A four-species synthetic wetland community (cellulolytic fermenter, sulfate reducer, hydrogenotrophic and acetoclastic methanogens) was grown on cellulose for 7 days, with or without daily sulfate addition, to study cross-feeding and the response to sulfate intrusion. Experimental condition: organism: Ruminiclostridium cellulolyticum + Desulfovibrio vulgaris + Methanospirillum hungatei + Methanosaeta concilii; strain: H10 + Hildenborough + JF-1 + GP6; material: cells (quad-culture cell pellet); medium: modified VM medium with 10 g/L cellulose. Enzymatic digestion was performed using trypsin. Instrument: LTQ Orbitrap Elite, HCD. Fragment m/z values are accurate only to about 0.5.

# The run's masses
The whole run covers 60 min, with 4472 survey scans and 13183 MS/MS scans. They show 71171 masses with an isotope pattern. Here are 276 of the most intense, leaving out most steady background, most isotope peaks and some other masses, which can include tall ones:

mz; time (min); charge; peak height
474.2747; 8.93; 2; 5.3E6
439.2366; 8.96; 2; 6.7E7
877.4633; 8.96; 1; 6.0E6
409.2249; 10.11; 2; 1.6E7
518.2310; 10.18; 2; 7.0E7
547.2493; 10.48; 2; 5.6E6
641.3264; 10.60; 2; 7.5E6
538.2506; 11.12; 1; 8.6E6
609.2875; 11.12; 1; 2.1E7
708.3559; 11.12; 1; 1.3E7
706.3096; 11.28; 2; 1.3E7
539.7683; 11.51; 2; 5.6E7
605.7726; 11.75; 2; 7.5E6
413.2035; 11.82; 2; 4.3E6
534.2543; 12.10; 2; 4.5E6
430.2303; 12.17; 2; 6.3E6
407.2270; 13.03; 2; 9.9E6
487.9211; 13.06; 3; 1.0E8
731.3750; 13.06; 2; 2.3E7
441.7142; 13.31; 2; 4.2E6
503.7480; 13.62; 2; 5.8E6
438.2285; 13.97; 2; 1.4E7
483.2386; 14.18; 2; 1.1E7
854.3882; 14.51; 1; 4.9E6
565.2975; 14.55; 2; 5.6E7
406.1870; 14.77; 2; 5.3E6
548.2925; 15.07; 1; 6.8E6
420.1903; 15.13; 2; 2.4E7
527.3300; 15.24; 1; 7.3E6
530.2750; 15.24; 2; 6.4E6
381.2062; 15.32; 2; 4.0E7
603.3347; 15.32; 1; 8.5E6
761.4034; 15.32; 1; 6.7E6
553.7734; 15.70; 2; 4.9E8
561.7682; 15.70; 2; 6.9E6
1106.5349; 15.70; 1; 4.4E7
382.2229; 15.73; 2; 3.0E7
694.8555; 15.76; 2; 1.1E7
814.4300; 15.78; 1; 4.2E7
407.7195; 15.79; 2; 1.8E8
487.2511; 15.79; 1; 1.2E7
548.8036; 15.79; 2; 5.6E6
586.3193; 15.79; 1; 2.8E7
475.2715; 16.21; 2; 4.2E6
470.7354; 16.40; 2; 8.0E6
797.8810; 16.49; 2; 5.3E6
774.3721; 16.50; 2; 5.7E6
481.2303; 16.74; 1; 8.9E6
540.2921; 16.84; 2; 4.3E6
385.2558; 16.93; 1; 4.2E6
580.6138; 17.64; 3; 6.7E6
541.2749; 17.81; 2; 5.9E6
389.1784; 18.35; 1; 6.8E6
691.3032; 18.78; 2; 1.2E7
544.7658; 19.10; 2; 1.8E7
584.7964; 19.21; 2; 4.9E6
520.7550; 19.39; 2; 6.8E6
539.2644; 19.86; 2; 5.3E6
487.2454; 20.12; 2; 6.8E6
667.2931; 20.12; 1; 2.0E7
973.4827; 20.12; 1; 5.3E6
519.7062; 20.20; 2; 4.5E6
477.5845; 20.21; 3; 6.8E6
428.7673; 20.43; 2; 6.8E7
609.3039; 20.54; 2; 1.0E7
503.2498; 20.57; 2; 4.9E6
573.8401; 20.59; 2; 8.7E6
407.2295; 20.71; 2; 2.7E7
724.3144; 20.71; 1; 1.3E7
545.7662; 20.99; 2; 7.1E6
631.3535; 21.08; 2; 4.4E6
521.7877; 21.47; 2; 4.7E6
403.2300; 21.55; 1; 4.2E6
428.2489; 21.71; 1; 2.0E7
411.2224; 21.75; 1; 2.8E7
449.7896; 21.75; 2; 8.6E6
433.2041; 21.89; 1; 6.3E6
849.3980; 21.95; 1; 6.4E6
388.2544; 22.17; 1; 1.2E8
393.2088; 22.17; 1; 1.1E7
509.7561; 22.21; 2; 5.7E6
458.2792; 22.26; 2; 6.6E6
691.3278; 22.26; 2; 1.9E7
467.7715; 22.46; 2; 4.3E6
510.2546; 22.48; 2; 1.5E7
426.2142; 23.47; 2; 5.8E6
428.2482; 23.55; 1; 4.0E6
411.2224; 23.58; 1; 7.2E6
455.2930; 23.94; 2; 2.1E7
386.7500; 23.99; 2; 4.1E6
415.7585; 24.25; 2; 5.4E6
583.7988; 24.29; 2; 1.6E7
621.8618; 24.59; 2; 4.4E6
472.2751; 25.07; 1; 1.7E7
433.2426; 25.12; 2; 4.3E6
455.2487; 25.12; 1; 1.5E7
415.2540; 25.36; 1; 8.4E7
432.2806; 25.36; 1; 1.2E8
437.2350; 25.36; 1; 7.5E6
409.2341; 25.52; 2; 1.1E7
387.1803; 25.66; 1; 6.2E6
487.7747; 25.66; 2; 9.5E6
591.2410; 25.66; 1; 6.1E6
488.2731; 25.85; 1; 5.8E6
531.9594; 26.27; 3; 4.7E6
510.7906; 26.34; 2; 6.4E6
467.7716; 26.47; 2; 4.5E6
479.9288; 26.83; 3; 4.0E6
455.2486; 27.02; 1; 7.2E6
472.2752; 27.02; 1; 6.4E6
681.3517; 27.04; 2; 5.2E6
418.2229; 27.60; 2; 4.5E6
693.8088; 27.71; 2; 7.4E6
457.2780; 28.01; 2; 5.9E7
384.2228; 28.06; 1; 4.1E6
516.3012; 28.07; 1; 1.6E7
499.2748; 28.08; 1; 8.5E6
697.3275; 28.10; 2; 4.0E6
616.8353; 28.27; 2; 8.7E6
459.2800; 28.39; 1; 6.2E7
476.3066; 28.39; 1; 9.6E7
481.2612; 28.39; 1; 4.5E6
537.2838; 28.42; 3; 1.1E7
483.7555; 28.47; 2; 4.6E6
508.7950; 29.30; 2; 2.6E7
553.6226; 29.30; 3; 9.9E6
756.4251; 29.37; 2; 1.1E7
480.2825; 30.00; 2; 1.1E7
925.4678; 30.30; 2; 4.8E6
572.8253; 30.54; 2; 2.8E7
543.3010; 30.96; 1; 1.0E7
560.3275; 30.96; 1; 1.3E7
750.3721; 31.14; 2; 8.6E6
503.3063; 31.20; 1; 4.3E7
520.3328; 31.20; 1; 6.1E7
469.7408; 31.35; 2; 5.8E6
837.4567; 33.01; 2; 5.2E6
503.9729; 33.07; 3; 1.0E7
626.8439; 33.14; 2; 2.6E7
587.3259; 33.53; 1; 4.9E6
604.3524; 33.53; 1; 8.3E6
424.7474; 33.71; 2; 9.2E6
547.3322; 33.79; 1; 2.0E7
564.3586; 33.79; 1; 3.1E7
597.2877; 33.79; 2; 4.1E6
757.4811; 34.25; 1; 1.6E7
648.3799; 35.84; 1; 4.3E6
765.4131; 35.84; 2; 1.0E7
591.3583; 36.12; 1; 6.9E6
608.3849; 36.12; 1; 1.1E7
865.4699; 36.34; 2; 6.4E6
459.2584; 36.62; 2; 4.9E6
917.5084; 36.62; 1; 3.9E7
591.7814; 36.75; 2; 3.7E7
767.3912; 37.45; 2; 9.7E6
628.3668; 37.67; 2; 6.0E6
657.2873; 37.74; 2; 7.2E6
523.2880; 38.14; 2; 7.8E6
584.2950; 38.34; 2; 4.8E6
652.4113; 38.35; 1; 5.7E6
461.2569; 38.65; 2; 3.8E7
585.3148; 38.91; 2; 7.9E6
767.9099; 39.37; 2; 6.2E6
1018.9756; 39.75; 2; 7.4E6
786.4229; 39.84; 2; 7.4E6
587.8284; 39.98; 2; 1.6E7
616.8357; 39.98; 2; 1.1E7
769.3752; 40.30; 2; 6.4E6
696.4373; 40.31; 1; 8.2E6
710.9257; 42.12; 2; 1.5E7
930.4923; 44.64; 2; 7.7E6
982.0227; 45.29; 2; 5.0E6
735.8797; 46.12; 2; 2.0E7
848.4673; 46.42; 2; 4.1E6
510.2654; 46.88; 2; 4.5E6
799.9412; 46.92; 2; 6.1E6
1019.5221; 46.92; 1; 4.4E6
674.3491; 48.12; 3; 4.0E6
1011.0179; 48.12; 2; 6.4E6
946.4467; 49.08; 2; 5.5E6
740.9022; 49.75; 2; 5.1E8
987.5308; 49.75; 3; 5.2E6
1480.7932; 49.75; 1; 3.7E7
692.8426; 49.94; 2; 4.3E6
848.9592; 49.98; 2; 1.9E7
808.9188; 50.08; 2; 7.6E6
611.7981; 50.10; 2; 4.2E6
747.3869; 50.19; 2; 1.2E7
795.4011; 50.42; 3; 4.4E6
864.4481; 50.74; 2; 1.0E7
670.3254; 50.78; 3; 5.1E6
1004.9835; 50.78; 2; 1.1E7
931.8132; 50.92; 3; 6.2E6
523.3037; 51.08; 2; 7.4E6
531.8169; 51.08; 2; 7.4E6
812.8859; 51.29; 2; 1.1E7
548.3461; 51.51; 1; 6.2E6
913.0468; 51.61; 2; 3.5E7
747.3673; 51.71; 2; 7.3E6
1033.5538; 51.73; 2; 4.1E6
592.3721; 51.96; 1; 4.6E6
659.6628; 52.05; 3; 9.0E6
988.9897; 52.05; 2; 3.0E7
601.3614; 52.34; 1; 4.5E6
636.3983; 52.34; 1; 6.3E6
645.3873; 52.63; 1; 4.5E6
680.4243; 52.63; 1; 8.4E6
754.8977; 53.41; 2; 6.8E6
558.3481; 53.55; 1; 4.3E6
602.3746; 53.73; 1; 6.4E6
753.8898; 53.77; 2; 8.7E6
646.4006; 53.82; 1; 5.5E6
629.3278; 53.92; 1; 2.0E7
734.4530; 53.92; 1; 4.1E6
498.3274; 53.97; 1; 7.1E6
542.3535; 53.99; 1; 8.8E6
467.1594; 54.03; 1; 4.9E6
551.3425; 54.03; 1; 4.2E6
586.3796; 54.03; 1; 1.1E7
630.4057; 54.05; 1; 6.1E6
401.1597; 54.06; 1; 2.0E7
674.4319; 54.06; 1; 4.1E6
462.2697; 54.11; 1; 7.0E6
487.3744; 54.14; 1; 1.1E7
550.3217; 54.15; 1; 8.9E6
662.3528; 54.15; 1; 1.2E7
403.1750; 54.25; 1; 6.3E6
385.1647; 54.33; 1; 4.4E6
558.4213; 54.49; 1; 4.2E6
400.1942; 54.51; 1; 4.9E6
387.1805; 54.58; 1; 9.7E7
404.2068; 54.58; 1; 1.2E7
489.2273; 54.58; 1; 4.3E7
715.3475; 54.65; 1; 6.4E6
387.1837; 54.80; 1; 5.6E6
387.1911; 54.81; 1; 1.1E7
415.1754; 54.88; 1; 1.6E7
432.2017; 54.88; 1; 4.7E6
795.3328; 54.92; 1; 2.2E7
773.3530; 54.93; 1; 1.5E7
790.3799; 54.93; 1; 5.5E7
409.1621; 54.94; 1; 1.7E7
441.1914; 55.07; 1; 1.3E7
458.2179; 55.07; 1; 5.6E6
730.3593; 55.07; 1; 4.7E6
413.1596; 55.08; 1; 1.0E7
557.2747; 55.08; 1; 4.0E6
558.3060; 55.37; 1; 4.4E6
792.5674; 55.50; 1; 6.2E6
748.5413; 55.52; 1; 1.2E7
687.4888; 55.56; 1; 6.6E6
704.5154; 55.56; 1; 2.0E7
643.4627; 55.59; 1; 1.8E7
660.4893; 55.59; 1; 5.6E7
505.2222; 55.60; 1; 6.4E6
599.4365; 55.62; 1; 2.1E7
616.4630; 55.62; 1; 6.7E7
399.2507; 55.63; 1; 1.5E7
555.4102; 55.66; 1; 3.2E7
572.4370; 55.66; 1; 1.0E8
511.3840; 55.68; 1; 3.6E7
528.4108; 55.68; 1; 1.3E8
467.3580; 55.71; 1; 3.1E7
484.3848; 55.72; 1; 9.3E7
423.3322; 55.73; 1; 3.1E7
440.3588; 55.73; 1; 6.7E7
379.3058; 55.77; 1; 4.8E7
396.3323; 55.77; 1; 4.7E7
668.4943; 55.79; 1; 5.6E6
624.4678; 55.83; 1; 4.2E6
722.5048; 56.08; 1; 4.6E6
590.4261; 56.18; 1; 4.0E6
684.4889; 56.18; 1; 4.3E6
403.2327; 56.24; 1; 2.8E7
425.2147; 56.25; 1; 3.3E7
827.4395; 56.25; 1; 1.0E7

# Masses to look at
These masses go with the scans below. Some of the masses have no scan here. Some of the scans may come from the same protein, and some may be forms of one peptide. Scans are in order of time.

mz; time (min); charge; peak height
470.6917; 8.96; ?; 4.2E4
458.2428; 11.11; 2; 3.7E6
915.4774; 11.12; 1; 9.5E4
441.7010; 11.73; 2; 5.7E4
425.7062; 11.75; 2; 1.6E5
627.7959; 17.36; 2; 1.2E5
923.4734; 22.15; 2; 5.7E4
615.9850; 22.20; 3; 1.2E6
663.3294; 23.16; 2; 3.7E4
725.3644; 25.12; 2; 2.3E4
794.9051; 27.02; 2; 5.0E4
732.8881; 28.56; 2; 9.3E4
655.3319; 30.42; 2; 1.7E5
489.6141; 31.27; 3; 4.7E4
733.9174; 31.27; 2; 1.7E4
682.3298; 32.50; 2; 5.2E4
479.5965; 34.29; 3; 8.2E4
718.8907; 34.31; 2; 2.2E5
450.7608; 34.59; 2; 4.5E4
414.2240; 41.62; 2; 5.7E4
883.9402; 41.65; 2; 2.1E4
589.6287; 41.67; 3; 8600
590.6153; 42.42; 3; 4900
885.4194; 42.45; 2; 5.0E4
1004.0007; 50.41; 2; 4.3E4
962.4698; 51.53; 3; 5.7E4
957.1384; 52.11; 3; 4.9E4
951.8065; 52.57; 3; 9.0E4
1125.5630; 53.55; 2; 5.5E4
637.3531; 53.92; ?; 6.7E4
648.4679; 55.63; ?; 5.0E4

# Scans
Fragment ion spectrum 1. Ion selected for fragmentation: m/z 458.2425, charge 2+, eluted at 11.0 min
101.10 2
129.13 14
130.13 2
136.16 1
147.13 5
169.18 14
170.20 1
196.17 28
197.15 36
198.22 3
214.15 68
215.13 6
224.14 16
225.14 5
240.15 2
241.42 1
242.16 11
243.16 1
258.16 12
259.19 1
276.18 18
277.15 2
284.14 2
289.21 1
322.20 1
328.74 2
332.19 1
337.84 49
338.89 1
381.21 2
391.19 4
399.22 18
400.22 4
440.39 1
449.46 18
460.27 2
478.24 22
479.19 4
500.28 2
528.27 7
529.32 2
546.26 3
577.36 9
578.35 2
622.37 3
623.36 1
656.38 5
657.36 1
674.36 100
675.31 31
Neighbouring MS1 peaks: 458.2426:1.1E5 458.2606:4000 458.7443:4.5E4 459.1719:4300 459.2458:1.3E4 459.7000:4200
Labelled peaks: 674.36: y6, 214.15: a2, 337.84: y6(2+), 675.31: y6 13C, 478.24: y4, 276.18: y2, 449.46: prec-18(2+), 224.14: b2-18, 129.13: y1-18, 258.16: y2-18, 242.16: b2, 577.36: y5, 656.38: y6-18, 147.13: y1, 391.19: y3, 479.19: y4 13C, 622.37: b6-18, 101.10: a1, 578.35: y5 13C
Sequences that fit:
1. QIPVSDEK: 99%
Source protein: Nitroreductase (Ccel_2494, B8I657)

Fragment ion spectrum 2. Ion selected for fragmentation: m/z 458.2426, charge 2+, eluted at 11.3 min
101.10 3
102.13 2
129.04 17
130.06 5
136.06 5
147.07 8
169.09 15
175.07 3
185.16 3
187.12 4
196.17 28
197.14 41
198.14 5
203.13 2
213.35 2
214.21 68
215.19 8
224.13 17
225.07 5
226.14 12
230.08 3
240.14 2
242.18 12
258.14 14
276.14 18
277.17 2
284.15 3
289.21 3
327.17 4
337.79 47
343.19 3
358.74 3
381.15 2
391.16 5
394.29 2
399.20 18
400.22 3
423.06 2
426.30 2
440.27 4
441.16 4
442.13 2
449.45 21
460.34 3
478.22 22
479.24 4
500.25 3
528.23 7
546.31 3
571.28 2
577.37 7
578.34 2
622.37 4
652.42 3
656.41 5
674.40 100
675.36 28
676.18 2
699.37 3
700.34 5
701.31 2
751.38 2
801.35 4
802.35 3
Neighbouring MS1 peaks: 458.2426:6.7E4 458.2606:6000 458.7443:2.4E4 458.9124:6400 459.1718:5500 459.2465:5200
Same precursor as scan 1 and at about the same time. Shared peaks include scan 1's b2, y1, y2, y3, y4, y5, y6 and y6(2+).
Labelled peaks: 674.40: y6, 214.21: a2, 337.79: y6(2+), 675.36: y6 13C, 478.22: y4, 449.45: prec-18(2+), 276.14: y2, 129.04: y1-18, 224.13: b2-18, 258.14: y2-18, 242.18: b2, 147.07: y1, 577.37: y5, 656.41: y6-18, 391.16: y3, 479.24: y4 13C, 622.37: b6-18, 101.10: a1, 578.34: y5 13C, 751.38: b7-18
Sequences that fit:
1. QIPVSDEK: 99%
Source protein: Nitroreductase (Ccel_2494, B8I657)

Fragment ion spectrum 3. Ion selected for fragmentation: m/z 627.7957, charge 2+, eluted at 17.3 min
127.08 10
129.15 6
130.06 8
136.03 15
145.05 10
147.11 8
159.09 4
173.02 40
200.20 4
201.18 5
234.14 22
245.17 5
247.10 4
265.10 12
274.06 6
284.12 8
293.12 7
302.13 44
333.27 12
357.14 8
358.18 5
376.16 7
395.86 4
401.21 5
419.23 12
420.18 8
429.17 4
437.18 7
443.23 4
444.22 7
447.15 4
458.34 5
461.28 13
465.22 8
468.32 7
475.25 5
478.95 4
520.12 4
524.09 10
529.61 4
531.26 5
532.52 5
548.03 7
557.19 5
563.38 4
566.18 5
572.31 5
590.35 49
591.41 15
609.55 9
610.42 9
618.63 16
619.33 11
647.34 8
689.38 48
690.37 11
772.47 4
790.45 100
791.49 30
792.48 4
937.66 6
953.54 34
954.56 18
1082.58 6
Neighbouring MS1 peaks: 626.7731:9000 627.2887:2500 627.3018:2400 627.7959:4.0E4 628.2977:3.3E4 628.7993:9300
Labelled peaks: 790.45: y7, 590.35: y5, 689.38: y6, 302.13: b3, 173.02: b2, 953.54: y8, 791.49: y7 13C, 234.14: y2, 954.56: y8 13C, 618.63: prec-18(2+), 136.03: Imm-Y, 591.41: y5 13C, 461.28: y4, 333.27: y3, 690.37: y6 13C, 145.05: a2, 147.11: y1, 130.06: y1-17, 647.34: b6-18, 284.12: b3-18, 465.22: b4, 437.18: a4, 444.22: y4-17, 274.06: a3, 1082.58: y9, 129.15: y1-18, 572.31: y5-18, 566.18: b5, 395.86: y7(2+), 447.15: b4-18, 772.47: y7-18, 443.23: y4-18
Sequences that fit:
1. GDEYTVEQVSK: 99%
Source protein: Acetolactate synthase small subunit (Ccel_3436, B8I1T9)

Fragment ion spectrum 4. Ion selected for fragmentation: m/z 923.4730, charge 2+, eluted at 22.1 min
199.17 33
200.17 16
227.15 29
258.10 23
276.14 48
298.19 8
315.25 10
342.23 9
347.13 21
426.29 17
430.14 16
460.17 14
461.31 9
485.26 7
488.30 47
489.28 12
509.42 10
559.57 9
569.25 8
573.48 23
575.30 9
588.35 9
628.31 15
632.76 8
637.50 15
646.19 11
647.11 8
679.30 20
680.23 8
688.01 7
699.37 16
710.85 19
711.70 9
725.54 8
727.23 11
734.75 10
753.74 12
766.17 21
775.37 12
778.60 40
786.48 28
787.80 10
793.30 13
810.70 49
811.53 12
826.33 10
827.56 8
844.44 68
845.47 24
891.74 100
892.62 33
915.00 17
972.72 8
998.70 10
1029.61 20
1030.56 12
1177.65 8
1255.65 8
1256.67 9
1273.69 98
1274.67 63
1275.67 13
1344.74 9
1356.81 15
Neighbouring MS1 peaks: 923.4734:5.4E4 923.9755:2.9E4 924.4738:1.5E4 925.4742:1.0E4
Labelled peaks: 1273.69: y12, 844.44: y8, 1274.67: y12 13C, 810.70: y15(2+), 276.14: y2, 488.30: y4, 199.17: a2, 227.15: b2, 845.47: y8 13C, 573.48: b5, 258.10: y2-18, 1029.61: y10, 710.85: y13(2+), 426.29: b4, 637.50: y12(2+), 628.31: y6-18 or y12-18(2+), 1030.56: y10 13C, 489.28: y4 13C, 1256.67: y12-17, 575.30: y5, 298.19: b3, 1255.65: y12-18, 972.72: y9
Sequences that fit:
1. LIAQM(ox)PFGKPTASPDEK: 99%
Source protein: Nitroreductase (Ccel_2494, B8I657)

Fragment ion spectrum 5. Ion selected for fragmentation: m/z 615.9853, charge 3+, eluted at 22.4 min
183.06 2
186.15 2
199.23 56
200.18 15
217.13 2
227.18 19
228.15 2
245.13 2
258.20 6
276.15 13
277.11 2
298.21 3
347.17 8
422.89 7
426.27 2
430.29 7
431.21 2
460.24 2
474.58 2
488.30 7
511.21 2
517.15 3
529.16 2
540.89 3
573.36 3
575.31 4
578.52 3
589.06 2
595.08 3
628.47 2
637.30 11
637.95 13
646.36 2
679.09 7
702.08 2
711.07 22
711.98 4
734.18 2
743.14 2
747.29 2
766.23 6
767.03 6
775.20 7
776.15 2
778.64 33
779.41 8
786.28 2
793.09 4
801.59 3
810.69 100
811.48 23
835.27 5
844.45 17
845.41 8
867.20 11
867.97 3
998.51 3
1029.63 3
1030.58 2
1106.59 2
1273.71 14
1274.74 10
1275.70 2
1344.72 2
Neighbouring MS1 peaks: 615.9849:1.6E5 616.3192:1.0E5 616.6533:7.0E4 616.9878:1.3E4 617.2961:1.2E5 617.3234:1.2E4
The same neutral mass as scan 4, in a different charge state and at about the same time. The peaks in common include that scan's y4, y5, y8, y10, y12, y12(2+), y13(2+) and y15(2+).
Labelled peaks: 810.69: y15(2+), 199.23: a2, 711.07: y13(2+), 227.18: b2, 844.45: y8, 1273.71: y12, 276.15: y2, 637.30: y12(2+), 867.20: y16(2+), 1274.74: y12 13C, 845.41: y8 13C, 488.30: y4, 775.20: y14(2+), 422.89: y8(2+), 258.20: y2-18, 575.31: y5, 1029.63: y10, 573.36: b5, 298.21: b3, 646.36: y6, 589.06: y11(2+), 747.29: y7, 1030.58: y10 13C, 426.27: b4
Sequences that fit:
1. LIAQM(ox)PFGKPTASPDEK: 99%
Source protein: Nitroreductase (Ccel_2494, B8I657)

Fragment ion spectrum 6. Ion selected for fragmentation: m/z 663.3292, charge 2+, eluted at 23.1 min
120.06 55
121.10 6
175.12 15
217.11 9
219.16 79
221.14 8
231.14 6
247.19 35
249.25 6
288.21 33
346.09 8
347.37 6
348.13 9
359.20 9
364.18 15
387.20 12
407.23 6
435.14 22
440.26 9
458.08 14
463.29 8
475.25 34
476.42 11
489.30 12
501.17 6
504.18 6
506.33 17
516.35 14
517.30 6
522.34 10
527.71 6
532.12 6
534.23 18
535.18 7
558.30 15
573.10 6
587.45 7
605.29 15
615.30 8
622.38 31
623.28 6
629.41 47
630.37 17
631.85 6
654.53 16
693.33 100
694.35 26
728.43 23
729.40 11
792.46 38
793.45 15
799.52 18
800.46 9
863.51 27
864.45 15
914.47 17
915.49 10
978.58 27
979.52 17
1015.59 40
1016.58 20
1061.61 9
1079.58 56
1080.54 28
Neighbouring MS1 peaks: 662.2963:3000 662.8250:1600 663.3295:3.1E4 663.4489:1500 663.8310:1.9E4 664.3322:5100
Labelled peaks: 693.33: y7, 219.16: a2, 1079.58: y11, 120.06: Imm-F, 792.46: y8, 247.19: b2, 475.25: y5, 622.38: y6, 1080.54: y11 13C, 863.51: y9, 978.58: y10, 694.35: y7 13C, 534.23: b5, 506.33: a5, 979.52: y10 13C, 654.53: prec-18(2+), 175.12: y1, 793.45: y8 13C, 864.45: y9 13C, 516.35: b5-18, 476.42: y5 13C, 348.13: b3, 615.30: b6-18, 463.29: b4, 535.18: b5 13C, 347.37: y7(2+), 623.28: y6 13C
Sequences that fit:
1. VFTDAVAM(ox)GGSVR: 99%
Source protein: Aspartate--tRNA ligase (aspS, B8I3F1)

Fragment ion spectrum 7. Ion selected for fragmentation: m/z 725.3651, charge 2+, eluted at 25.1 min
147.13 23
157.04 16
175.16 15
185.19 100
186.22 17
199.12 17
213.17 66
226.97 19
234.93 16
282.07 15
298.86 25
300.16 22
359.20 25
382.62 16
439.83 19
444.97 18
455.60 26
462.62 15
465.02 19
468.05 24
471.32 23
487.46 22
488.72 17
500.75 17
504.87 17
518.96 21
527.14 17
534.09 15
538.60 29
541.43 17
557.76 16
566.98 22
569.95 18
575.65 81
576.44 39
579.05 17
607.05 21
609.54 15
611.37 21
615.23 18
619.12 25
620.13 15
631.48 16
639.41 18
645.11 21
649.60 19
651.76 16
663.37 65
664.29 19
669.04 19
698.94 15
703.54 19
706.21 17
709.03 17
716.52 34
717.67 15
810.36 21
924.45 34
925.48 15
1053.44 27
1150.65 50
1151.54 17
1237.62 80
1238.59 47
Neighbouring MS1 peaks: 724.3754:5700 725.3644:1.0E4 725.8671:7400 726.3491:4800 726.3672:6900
Labelled peaks: 185.19: a2, 575.65: y10(2+), 1237.62: y11, 213.17: b2, 663.37: y6, 1150.65: y10, 1238.59: y11 13C, 716.52: prec-18(2+), 924.45: y8, 1053.44: y9, 147.13: y1, 300.16: b3, 810.36: y7, 664.29: y6 13C, 1151.54: y10 13C, 925.48: y8 13C
Sequences that fit:
1. VISPENFSATEQK: 99%
Source protein: Nitroreductase (Ccel_2494, B8I657)

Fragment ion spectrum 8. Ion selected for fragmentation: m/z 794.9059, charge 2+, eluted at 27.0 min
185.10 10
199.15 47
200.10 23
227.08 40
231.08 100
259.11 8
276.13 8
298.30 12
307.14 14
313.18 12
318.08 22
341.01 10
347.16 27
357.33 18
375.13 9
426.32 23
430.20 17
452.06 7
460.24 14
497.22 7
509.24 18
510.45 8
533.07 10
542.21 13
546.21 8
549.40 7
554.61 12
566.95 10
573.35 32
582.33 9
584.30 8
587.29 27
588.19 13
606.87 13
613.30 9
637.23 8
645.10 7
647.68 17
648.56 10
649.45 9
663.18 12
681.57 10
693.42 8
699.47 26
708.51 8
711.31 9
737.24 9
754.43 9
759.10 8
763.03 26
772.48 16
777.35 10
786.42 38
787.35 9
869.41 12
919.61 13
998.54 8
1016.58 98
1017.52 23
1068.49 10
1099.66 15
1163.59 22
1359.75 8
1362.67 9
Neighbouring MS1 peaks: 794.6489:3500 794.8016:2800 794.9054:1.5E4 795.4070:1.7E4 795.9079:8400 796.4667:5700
Relative to scan 4, the neutral mass is about 257.13 Da lighter. Recurring here: that scan's b2, b3, b4 and b5. Shifted by that mass: that scan's y4 to 231.08 (y2 here), y5 to 318.08 (y3 here), y8 to 587.29 (y6 here), y10 to 772.48 (y8 here), y12 to 1016.58 (y10 here).
Labelled peaks: 231.08: y2, 1016.58: y10, 199.15: a2, 227.08: b2, 573.35: b5, 587.29: y6, 1017.52: y10 13C, 426.32: b4, 318.08: y3, 1163.59: y11, 772.48: y8, 1099.66: b10, 460.24: y9(2+), 588.19: y6 13C, 919.61: y9, 298.30: b3, 582.33: y11(2+), 754.43: y8-18, 1362.67: y13, 998.54: y10-18, 637.23: y12-18(2+)
Sequences that fit:
1. LIAQM(ox)PFGKPTASPD: 99%
Source protein: Nitroreductase (Ccel_2494, B8I657)

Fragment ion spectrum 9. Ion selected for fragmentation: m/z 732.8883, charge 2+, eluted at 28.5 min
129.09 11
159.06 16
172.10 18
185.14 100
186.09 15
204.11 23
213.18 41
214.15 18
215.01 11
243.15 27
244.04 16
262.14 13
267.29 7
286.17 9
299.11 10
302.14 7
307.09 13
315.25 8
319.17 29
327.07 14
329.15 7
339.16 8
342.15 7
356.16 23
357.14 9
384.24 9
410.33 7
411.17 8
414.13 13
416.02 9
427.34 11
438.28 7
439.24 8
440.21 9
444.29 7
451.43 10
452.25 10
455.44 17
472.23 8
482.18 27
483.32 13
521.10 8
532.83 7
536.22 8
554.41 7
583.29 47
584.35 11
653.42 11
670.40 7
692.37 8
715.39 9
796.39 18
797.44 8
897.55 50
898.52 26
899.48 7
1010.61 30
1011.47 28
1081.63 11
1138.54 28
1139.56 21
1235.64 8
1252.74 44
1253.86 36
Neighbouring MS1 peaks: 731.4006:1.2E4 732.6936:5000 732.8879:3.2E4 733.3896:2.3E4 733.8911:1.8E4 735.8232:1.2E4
Labelled peaks: 185.14: a2, 897.55: y8, 583.29: y5, 1252.74: y12, 213.18: b2, 1253.86: y12 13C, 1010.61: y9, 319.17: y3, 1138.54: y11, 482.18: y4, 898.52: y8 13C, 204.11: y2, 356.16: a4, 1139.56: y11 13C, 796.39: y7, 455.44: b5, 327.07: b3, 427.34: a5, 584.35: y5 13C, 129.09: y1-18, 1081.63: y10, 299.11: a3, 384.24: b4, 797.44: y7 13C, 1235.64: y12-17, 302.14: y3-17, 438.28: b5-17
Sequences that fit:
1. LVNGALTNVTYDGK: 99%
Source protein: Extracellular solute-binding protein family 1 (Ccel_0200, B8I507)

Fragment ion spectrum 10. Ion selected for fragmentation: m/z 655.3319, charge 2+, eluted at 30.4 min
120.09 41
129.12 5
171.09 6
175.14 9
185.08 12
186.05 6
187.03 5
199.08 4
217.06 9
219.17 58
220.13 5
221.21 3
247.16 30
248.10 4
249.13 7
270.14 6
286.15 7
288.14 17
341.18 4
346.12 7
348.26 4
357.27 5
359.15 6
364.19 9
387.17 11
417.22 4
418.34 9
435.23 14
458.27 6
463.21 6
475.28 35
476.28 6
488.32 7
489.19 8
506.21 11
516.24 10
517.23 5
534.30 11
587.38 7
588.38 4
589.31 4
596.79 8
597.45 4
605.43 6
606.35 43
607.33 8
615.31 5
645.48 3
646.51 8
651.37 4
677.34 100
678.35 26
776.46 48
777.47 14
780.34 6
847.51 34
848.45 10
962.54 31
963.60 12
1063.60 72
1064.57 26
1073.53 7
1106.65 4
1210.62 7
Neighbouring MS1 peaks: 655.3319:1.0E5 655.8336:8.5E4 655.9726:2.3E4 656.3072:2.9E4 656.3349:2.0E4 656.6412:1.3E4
Against scan 6, this peptide measures about 15.99 Da lighter. Shared peaks include that scan's b2, b3, b4, b5, y1 and y5. Moved by the same mass: that scan's y6 to 606.35, y7 to 677.34, y8 to 776.46, y9 to 847.51, y10 to 962.54.
Labelled peaks: 677.34: y7, 1063.60: y11, 219.17: a2, 776.46: y8, 606.35: y6, 120.09: Imm-F, 475.28: y5, 847.51: y9, 962.54: y10, 247.16: b2, 1064.57: y11 13C, 678.35: y7 13C, 435.23: a4, 777.47: y8 13C, 963.60: y10 13C, 506.21: a5, 534.30: b5, 516.24: b5-18, 848.45: y9 13C, 175.14: y1, 418.34: y4, 646.51: prec-18(2+), 607.33: y6 13C, 1210.62: y12, 463.21: b4, 605.43: a6, 458.27: y5-17, 476.28: y5 13C, 615.31: b6-18, 348.26: b3
Sequences that fit:
1. VFTDAVAMGGSVR: 99%
Source protein: Aspartate--tRNA ligase (aspS, B8I3F1)

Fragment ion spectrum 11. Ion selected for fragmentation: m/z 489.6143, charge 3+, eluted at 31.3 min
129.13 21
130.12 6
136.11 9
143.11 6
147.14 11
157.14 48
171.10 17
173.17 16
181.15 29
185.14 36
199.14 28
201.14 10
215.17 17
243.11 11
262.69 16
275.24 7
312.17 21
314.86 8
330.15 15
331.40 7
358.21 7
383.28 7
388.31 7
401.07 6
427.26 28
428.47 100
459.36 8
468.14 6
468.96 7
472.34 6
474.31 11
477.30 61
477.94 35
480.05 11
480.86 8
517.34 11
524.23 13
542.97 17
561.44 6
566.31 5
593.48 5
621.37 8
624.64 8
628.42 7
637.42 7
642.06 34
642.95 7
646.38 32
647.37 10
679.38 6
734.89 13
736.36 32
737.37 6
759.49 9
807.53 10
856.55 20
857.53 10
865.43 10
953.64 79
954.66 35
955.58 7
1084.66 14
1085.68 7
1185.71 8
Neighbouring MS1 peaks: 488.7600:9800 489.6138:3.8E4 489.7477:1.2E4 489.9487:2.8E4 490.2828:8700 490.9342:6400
Labelled peaks: 428.47: y11(3+) or y7(2+), 953.64: y8, 477.30: y8(2+), 157.14: a2, 185.14: b2, 954.66: y8 13C, 642.06: y11(2+), 646.38: y5, 129.13: y1-18, 856.55: y7, 542.97: y9(2+), 1084.66: y9, 147.14: y1, 517.34: y4, 647.37: y5 13C, 857.53: y7 13C, 759.49: y6, 1185.71: y10, 388.31: y3, 275.24: y2, 628.42: y5-18, 1085.68: y9 13C, 383.28: b4
Sequences that fit:
1. IAPTMPPIEELKK: 99%
Source protein: Putative transcriptional regulator, GntR family (Ccel_0722, B8I7U4)

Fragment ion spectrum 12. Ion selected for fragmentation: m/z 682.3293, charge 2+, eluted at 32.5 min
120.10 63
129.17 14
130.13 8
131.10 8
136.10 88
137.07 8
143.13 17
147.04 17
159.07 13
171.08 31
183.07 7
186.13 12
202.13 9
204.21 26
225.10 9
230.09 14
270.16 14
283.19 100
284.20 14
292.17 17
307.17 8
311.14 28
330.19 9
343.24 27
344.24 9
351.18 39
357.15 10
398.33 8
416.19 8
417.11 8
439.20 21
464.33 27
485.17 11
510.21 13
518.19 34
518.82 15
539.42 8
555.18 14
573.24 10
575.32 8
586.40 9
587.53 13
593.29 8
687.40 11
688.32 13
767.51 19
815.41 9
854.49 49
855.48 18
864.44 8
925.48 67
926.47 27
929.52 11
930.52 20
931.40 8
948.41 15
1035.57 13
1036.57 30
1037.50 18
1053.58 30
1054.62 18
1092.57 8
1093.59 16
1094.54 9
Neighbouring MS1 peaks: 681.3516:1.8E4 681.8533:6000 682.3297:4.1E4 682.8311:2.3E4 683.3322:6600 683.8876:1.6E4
Labelled peaks: 283.19: a2, 136.10: Imm-Y, 925.48: y9, 854.49: y8, 351.18: y3, 1036.57: y10-17, 1053.58: y10, 311.14: b2, 926.47: y9 13C, 464.33: y4, 204.21: y2, 439.20: b3, 767.51: y7, 855.48: y8 13C, 1054.62: y10 13C, 1037.50: y10-17 13C, 147.04: y1, 129.17: y1-18, 510.21: b4, 1035.57: y10-18, 186.13: y2-18, 593.29: y5, 575.32: y5-18
Sequences that fit:
1. FYQASSSELFGK: 99%
Source protein: GDP-mannose 4,6-dehydratase (gmd, B8I1U4)

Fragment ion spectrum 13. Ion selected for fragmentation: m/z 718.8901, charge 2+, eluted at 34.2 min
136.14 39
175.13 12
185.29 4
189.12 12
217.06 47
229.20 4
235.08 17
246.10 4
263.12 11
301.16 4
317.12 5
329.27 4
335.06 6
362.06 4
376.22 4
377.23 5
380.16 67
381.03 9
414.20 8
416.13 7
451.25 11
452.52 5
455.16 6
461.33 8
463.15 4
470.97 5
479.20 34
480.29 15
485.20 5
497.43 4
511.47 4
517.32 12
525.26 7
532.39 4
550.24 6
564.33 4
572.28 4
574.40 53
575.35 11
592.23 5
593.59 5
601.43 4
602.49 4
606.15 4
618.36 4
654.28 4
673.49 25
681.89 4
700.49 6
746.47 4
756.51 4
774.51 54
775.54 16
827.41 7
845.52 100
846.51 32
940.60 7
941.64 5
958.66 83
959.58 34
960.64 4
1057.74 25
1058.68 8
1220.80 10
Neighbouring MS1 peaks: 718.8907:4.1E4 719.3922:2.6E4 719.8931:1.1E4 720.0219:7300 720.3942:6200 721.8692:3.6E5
Labelled peaks: 845.52: y9, 958.66: y10, 380.16: b3, 774.51: y8, 574.40: y6, 217.06: b2, 136.14: Imm-Y, 479.20: b4, 959.58: y10 13C, 846.51: y9 13C, 1057.74: y11, 673.49: y7, 775.54: y8 13C, 480.29: b4 13C, 175.13: y1, 189.12: a2, 517.32: y5, 575.35: y6 13C, 451.25: a4, 1220.80: y12, 381.03: b3 13C, 1058.68: y11 13C, 461.33: b4-18, 940.60: y10-18, 317.12: y3, 592.23: b5, 246.10: y2, 229.20: y2-17, 746.47: b7-18, 756.51: y8-18, 564.33: a5
Sequences that fit:
1. SEYVIATVGTVAAR: 99%
Source protein: Aspartate--tRNA ligase (aspS, B8I3F1)

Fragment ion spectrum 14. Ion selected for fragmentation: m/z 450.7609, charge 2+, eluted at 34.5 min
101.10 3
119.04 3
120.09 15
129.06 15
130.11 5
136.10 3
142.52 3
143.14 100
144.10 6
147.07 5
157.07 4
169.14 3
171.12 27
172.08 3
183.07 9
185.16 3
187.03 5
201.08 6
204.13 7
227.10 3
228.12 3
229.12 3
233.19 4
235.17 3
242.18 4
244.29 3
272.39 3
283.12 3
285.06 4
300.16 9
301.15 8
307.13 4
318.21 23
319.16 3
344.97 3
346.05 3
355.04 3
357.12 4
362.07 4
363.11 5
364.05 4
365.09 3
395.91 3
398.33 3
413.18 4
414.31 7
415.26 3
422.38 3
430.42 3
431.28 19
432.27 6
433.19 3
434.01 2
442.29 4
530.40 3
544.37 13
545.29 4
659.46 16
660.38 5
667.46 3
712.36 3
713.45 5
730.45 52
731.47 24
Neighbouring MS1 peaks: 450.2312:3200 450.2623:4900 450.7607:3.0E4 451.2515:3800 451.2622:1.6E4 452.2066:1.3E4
Labelled peaks: 143.14: a2, 730.45: y7, 171.12: b2, 731.47: y7 13C, 318.21: y3, 431.28: y4, 659.46: y6, 129.06: y1-18, 544.37: y5, 300.16: y3-18, 204.13: y2, 432.27: y4 13C, 147.07: y1, 660.38: y6 13C, 713.45: y7-17, 242.18: b3, 357.12: b4, 545.29: y5 13C
Sequences that fit:
1. GIADILNGK: 99%
Source protein: GDP-mannose 4,6-dehydratase (gmd, B8I1U4)

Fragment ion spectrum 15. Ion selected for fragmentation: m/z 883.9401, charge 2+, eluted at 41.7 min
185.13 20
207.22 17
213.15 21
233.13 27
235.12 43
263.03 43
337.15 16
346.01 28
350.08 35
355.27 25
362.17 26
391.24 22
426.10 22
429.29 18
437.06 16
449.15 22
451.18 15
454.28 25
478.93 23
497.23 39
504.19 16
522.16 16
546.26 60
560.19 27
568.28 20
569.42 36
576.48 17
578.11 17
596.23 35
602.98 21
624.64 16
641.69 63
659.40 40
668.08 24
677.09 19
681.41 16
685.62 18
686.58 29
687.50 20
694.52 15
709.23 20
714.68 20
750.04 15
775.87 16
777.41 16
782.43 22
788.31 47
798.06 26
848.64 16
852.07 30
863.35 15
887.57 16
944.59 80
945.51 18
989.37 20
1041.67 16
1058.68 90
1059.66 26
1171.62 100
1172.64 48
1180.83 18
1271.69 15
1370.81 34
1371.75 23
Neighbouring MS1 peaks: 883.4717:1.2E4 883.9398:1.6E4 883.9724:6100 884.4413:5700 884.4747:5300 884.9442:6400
Labelled peaks: 1171.62: y12, 1058.68: y11, 944.59: y10, 546.26: y6, 1172.64: y12 13C, 788.31: y8, 235.12: b2, 659.40: y7, 497.23: b4, 596.23: b5, 350.08: b3, 1059.66: y11 13C, 709.23: b6, 568.28: a5, 945.51: y10 13C, 207.22: a2, 887.57: y9, 681.41: a6, 848.64: y16(2+), 863.35: b8-17
Sequences that fit:
1. AYDM(ox)VLNGVELGGGSIR: 99%
Source protein: Aspartate--tRNA ligase (aspS, B8I3F1)

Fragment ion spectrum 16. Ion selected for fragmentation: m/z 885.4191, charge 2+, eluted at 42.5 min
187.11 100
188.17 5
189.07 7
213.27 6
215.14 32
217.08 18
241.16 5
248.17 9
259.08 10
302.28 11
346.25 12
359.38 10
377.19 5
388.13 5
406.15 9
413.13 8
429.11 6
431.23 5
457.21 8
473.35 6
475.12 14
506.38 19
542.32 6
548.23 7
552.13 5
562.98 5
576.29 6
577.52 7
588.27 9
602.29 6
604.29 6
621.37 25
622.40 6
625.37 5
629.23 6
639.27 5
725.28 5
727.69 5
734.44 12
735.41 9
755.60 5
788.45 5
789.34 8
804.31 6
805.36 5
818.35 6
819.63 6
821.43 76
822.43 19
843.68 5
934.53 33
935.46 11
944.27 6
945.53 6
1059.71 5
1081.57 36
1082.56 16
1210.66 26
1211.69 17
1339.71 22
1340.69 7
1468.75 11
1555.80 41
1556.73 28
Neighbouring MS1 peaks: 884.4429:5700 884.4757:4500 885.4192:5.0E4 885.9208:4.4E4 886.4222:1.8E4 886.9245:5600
Labelled peaks: 187.11: a2, 821.43: y7, 1555.80: y13, 1081.57: y9, 934.53: y8, 215.14: b2, 1556.73: y13 13C, 1210.66: y10, 621.37: y5, 1339.71: y11, 822.43: y7 13C, 506.38: y4, 1211.69: y10 13C, 1082.56: y9 13C, 734.44: y6, 1468.75: y12, 935.46: y8 13C, 302.28: b3, 248.17: y2, 413.13: b4-18, 1340.69: y11 13C, 622.40: y5 13C, 604.29: y5-17, 818.35: b7-18, 542.32: b5-18, 431.23: b4, 377.19: y3
Sequences that fit:
1. TISEEEFISLDEETK: 99%
Source protein: endopeptidase La (Ccel_0802, B8I823)

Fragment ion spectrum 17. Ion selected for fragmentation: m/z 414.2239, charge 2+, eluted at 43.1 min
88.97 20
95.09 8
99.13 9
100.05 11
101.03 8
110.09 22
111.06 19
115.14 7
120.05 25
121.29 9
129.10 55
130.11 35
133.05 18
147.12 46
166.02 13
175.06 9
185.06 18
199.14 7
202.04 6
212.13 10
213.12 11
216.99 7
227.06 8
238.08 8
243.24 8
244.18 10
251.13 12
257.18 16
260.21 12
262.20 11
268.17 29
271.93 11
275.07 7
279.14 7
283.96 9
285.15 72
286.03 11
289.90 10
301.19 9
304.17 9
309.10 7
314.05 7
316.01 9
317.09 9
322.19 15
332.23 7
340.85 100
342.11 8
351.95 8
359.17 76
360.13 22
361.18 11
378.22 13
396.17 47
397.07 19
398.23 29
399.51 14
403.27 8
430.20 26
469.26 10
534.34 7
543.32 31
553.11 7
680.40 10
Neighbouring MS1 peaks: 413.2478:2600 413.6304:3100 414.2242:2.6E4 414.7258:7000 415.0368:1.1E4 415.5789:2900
Labelled peaks: no assignments
Sequences that fit: no confident match

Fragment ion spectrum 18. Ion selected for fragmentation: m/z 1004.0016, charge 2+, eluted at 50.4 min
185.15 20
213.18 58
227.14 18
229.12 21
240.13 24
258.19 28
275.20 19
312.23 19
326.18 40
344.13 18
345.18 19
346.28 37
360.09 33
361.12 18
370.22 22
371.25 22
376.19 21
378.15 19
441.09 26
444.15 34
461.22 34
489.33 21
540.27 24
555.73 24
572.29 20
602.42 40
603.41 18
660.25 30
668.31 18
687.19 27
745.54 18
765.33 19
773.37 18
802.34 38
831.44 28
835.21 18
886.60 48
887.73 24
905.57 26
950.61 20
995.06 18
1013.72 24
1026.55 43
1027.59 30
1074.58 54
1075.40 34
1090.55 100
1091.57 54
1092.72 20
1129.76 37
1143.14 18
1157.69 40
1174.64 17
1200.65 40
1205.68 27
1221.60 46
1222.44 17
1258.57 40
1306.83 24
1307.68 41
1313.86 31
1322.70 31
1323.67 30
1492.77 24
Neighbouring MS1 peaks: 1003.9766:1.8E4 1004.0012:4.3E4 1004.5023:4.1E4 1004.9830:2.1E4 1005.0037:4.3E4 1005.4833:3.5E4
Labelled peaks: 1090.55: y10, 213.18: b2, 1091.57: y10 13C, 1221.60: y11, 602.42: y6, 326.18: b3, 1322.70: y12, 1323.67: y12 13C, 185.15: a2, 572.29: b5, 345.18: y3, 995.06: prec-18(2+), 603.41: y6 13C, 1222.44: y11 13C
Sequences that fit:
1. LVIMDITMPEM(ox)DGVTAVR: 70%
2. LVIMDITM(ox)PEMDGVTAVR: 25%
Source protein: Stage 0 sporulation protein A homolog (Ccel_2037, B8I3P0)

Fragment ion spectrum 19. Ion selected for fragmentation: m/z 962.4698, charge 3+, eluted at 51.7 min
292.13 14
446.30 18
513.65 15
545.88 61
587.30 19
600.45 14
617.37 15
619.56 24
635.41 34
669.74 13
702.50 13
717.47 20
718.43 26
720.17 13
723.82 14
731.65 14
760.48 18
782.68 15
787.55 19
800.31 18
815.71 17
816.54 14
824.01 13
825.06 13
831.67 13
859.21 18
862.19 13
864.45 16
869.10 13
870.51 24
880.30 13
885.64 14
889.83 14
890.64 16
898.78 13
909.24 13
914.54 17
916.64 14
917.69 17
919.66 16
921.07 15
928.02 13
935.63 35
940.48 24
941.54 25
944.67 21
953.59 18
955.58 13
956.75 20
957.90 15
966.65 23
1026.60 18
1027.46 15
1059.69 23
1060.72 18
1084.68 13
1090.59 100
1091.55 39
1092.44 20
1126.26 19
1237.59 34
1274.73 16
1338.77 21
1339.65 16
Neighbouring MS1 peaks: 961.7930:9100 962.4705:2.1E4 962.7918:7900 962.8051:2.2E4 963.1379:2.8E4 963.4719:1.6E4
Labelled peaks: 1090.59: y10, 545.88: y10(2+), 1091.55: y10 13C, 635.41: b5, 1059.69: b9, 956.75: prec-18(3+), 717.47: y7, 1126.26: y20(2+), 1060.72: b9 13C, 446.30: y4, 864.45: y8, 617.37: b5-18, 292.13: b2, 898.78: b15(2+)
Sequences that fit:
1. YKELTPDLVIMDITM(diox)PEM(ox)DGVTAVR: 20%
2. YKELTPDLVIM(diox)DITMPEM(ox)DGVTAVR: 15%
3. another sequence or form: 65%
Source protein: Stage 0 sporulation protein A homolog (Ccel_2037, B8I3P0), if the peptide is right

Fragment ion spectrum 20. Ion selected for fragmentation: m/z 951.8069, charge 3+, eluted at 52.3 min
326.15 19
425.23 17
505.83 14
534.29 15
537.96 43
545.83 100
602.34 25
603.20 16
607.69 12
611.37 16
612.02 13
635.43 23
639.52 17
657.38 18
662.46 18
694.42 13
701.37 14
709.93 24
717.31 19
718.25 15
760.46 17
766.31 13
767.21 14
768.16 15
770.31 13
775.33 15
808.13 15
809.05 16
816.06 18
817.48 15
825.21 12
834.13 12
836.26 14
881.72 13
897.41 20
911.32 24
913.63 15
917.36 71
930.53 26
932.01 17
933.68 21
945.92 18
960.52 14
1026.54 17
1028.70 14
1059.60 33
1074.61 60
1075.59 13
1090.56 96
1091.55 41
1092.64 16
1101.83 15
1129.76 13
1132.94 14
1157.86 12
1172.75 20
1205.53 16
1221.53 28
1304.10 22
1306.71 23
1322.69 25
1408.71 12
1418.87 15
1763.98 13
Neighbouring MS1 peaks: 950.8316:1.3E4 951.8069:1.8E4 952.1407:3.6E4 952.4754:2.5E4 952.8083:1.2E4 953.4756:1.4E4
Labelled peaks: 1074.61: y10, 537.96: y10(2+), 1059.60: b9, 1221.53: y11, 1322.69: y12, 602.34: y6, 635.43: b5, 1172.75: b10, 717.31: y7, 945.92: prec-18(3+), 611.37: y11(2+), 1418.87: b12, 534.29: b4, 808.13: b14-18(2+), 960.52: b8 or y9-17, 1075.59: y10 13C, 881.72: b15-18(2+)
Sequences that fit:
1. YKELTPDLVIMDITM(ox)PEMDGVTAVR: 55%
2. YKELTPDLVIMDITMPEM(ox)DGVTAVR: 40%
3. YKELTPDLVIM(ox)DITMPEMDGVTAVR: 5%
Source protein: Stage 0 sporulation protein A homolog (Ccel_2037, B8I3P0)

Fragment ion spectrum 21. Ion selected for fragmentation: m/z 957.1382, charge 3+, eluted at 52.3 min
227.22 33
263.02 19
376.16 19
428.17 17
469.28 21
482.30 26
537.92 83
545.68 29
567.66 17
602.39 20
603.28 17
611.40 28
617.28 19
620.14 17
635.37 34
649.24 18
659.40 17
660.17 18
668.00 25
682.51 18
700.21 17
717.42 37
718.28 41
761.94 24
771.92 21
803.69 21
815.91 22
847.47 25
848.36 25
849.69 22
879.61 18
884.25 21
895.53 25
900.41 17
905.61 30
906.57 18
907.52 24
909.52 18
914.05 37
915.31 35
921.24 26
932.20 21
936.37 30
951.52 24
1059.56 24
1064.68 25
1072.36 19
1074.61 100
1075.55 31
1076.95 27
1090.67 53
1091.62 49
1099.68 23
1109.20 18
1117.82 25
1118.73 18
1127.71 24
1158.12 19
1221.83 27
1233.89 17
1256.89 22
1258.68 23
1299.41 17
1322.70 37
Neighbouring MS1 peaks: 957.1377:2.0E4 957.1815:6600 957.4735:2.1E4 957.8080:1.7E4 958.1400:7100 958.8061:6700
Labelled peaks: 1074.61: y10, 537.92: y10(2+), 718.28: y13(2+) or b12(2+), 1322.70: y12, 717.42: y7, 635.37: b5, 1075.55: y10 13C, 611.40: y11(2+), 1076.95: b18(2+), 848.36: y8, 847.47: b7, 1059.56: b9, 951.52: prec-18(3+), 849.69: y15(2+), 602.39: y6, 1109.20: y20-18(2+)
Sequences that fit:
1. YKELTPDLVIM(ox)DITM(ox)PEMDGVTAVR: 95%
2. YKELTPDLVIM(ox)DITMPEM(ox)DGVTAVR: 5%
Source protein: Stage 0 sporulation protein A homolog (Ccel_2037, B8I3P0)

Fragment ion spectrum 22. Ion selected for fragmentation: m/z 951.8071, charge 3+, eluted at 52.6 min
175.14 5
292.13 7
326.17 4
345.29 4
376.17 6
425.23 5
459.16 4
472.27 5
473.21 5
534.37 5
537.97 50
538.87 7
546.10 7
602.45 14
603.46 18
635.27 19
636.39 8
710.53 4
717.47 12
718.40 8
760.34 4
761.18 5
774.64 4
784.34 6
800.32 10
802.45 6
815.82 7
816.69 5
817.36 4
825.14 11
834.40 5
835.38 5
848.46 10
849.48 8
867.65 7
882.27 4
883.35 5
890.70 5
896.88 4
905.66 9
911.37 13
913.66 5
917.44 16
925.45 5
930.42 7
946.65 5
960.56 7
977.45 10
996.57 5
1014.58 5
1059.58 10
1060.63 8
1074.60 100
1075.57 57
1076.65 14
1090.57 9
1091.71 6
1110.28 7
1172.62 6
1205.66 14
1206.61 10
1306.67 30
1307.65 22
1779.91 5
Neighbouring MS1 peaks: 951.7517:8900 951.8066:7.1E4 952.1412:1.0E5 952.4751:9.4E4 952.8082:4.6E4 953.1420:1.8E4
Against scan 21, this peptide measures about 15.99 Da lighter. Recurring here: scan 21's b5, b9, y6, y7, y8, y10 and y10(2+). Shifted by that mass, divided by the ion's charge: that scan's y11(2+) to 603.46, y12 to 1306.67.
Labelled peaks: 1074.60: y10, 1075.57: y10 13C, 537.97: y10(2+), 1306.67: y12, 1307.65: y12 13C, 635.27: b5, 603.46: y11(2+), 1205.66: y11, 602.45: y6, 717.47: y7, 825.14: b14(2+), 848.46: y8, 977.45: y9, 1206.61: y11 13C, 1059.58: b9, 1060.63: b9 13C, 636.39: b5 13C, 292.13: b2, 1110.28: y20(2+), 960.56: b8, 1172.62: b10, 175.14: y1, 890.70: b15(2+), 1779.91: b15, 534.37: b4, 774.64: b13(2+), 710.53: y13(2+), 345.29: y3
Sequences that fit:
1. YKELTPDLVIM(ox)DITMPEMDGVTAVR: 99%
Source protein: Stage 0 sporulation protein A homolog (Ccel_2037, B8I3P0)

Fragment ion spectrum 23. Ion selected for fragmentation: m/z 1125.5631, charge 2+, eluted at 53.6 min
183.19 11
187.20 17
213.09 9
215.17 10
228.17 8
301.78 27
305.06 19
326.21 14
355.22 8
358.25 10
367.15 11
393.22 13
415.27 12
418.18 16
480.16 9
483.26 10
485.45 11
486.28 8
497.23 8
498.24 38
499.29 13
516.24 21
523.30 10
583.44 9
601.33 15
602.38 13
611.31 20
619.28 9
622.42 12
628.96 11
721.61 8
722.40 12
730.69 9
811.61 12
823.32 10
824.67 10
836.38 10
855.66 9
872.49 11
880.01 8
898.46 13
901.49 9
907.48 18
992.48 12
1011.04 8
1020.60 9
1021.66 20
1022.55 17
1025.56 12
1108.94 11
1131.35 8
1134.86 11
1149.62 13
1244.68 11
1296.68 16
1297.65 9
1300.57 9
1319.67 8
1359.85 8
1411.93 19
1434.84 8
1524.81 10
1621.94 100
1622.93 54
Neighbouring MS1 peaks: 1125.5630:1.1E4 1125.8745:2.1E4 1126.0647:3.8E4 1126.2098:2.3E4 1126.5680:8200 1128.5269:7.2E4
Labelled peaks: 1621.94: y15, 1622.93: y15 13C, 498.24: b5-18, 516.24: b5, 611.31: b6-18, 907.48: y9, 187.20: a2, 1296.68: y12, 601.33: a6, 499.29: b5-18 13C, 1149.62: y11, 811.61: y15(2+) or a8, 622.42: y6, 523.30: y5, 215.17: b2, 1524.81: y14, 836.38: y8, 1020.60: y10, 1297.65: y12 13C
Sequences that fit:
1. TIDEGLPLDFEIADVVASSMK: 99%
Source protein: Glutamine synthetase catalytic region (Ccel_0561, B8I719)

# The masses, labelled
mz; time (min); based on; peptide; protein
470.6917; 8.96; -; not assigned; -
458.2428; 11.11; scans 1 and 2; QIPVSDEK; Nitroreductase (B8I657)
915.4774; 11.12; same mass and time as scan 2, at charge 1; QIPVSDEK; Nitroreductase (B8I657)
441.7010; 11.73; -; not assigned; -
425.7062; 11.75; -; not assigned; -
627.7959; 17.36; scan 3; GDEYTVEQVSK; Acetolactate synthase small subunit (B8I1T9)
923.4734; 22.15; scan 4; LIAQM(ox)PFGKPTASPDEK; Nitroreductase (B8I657)
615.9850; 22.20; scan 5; LIAQM(ox)PFGKPTASPDEK; Nitroreductase (B8I657)
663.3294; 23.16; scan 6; VFTDAVAM(ox)GGSVR; aspS
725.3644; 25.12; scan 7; VISPENFSATEQK; Nitroreductase (B8I657)
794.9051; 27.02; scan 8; LIAQM(ox)PFGKPTASPD; Nitroreductase (B8I657)
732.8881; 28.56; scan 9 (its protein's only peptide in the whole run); LVNGALTNVTYDGK; Extracellular solute-binding protein family 1 (B8I507) (rests on one peptide)
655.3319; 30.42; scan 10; VFTDAVAMGGSVR; aspS
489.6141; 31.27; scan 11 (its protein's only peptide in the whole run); IAPTMPPIEELKK; Putative transcriptional regulator, GntR family (B8I7U4) (rests on one peptide)
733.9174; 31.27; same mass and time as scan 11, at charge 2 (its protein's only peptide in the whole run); IAPTMPPIEELKK; Putative transcriptional regulator, GntR family (B8I7U4) (rests on one peptide)
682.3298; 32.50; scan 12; FYQASSSELFGK; gmd
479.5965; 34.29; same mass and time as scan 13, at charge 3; SEYVIATVGTVAAR; aspS
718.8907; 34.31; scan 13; SEYVIATVGTVAAR; aspS
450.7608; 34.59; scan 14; GIADILNGK; gmd
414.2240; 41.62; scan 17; not assigned; -
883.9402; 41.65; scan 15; AYDM(ox)VLNGVELGGGSIR; aspS
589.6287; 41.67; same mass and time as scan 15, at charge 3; AYDM(ox)VLNGVELGGGSIR; aspS
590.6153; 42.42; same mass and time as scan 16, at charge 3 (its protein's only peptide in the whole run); TISEEEFISLDEETK; endopeptidase La (B8I823) (rests on one peptide)
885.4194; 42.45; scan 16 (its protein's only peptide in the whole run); TISEEEFISLDEETK; endopeptidase La (B8I823) (rests on one peptide)
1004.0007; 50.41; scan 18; LVIMDITMPEM(ox)DGVTAVR (site uncertain); Stage 0 sporulation protein A homolog (B8I3P0)
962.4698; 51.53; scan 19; YKELTPDLVIMDITM(diox)PEM(ox)DGVTAVR (only a guess); Stage 0 sporulation protein A homolog (B8I3P0), if the peptide is right
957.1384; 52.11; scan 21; YKELTPDLVIM(ox)DITM(ox)PEMDGVTAVR (site uncertain); Stage 0 sporulation protein A homolog (B8I3P0)
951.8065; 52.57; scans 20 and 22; YKELTPDLVIM(ox)DITMPEMDGVTAVR; Stage 0 sporulation protein A homolog (B8I3P0)
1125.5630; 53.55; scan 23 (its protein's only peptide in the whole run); TIDEGLPLDFEIADVVASSMK; Glutamine synthetase catalytic region (B8I719) (rests on one peptide)
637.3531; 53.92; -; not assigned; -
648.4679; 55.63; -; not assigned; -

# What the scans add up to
- Scans 1, 2, 4, 5, 7 and 8: 4 peptides of Nitroreductase (Ccel_2494, B8I657). These scans cover residues 21-28, 73-85 and 170-186 of its 199 residues.
- Scans 6, 10, 13 and 15: 3 peptides of Aspartate--tRNA ligase (aspS, B8I3F1). These scans cover residues 73-86, 317-329 and 480-496 of its 593 residues.
- Scans 12 and 14: 2 peptides of GDP-mannose 4,6-dehydratase (gmd, B8I1U4). These scans cover residues 125-136 and 201-209 of its 345 residues.
- Scans 18, 20, 21 and 22: 2 peptides of Stage 0 sporulation protein A homolog (Ccel_2037, B8I3P0). These scans cover residues 43-67 of its 120 residues. Scan 19 may belong here too.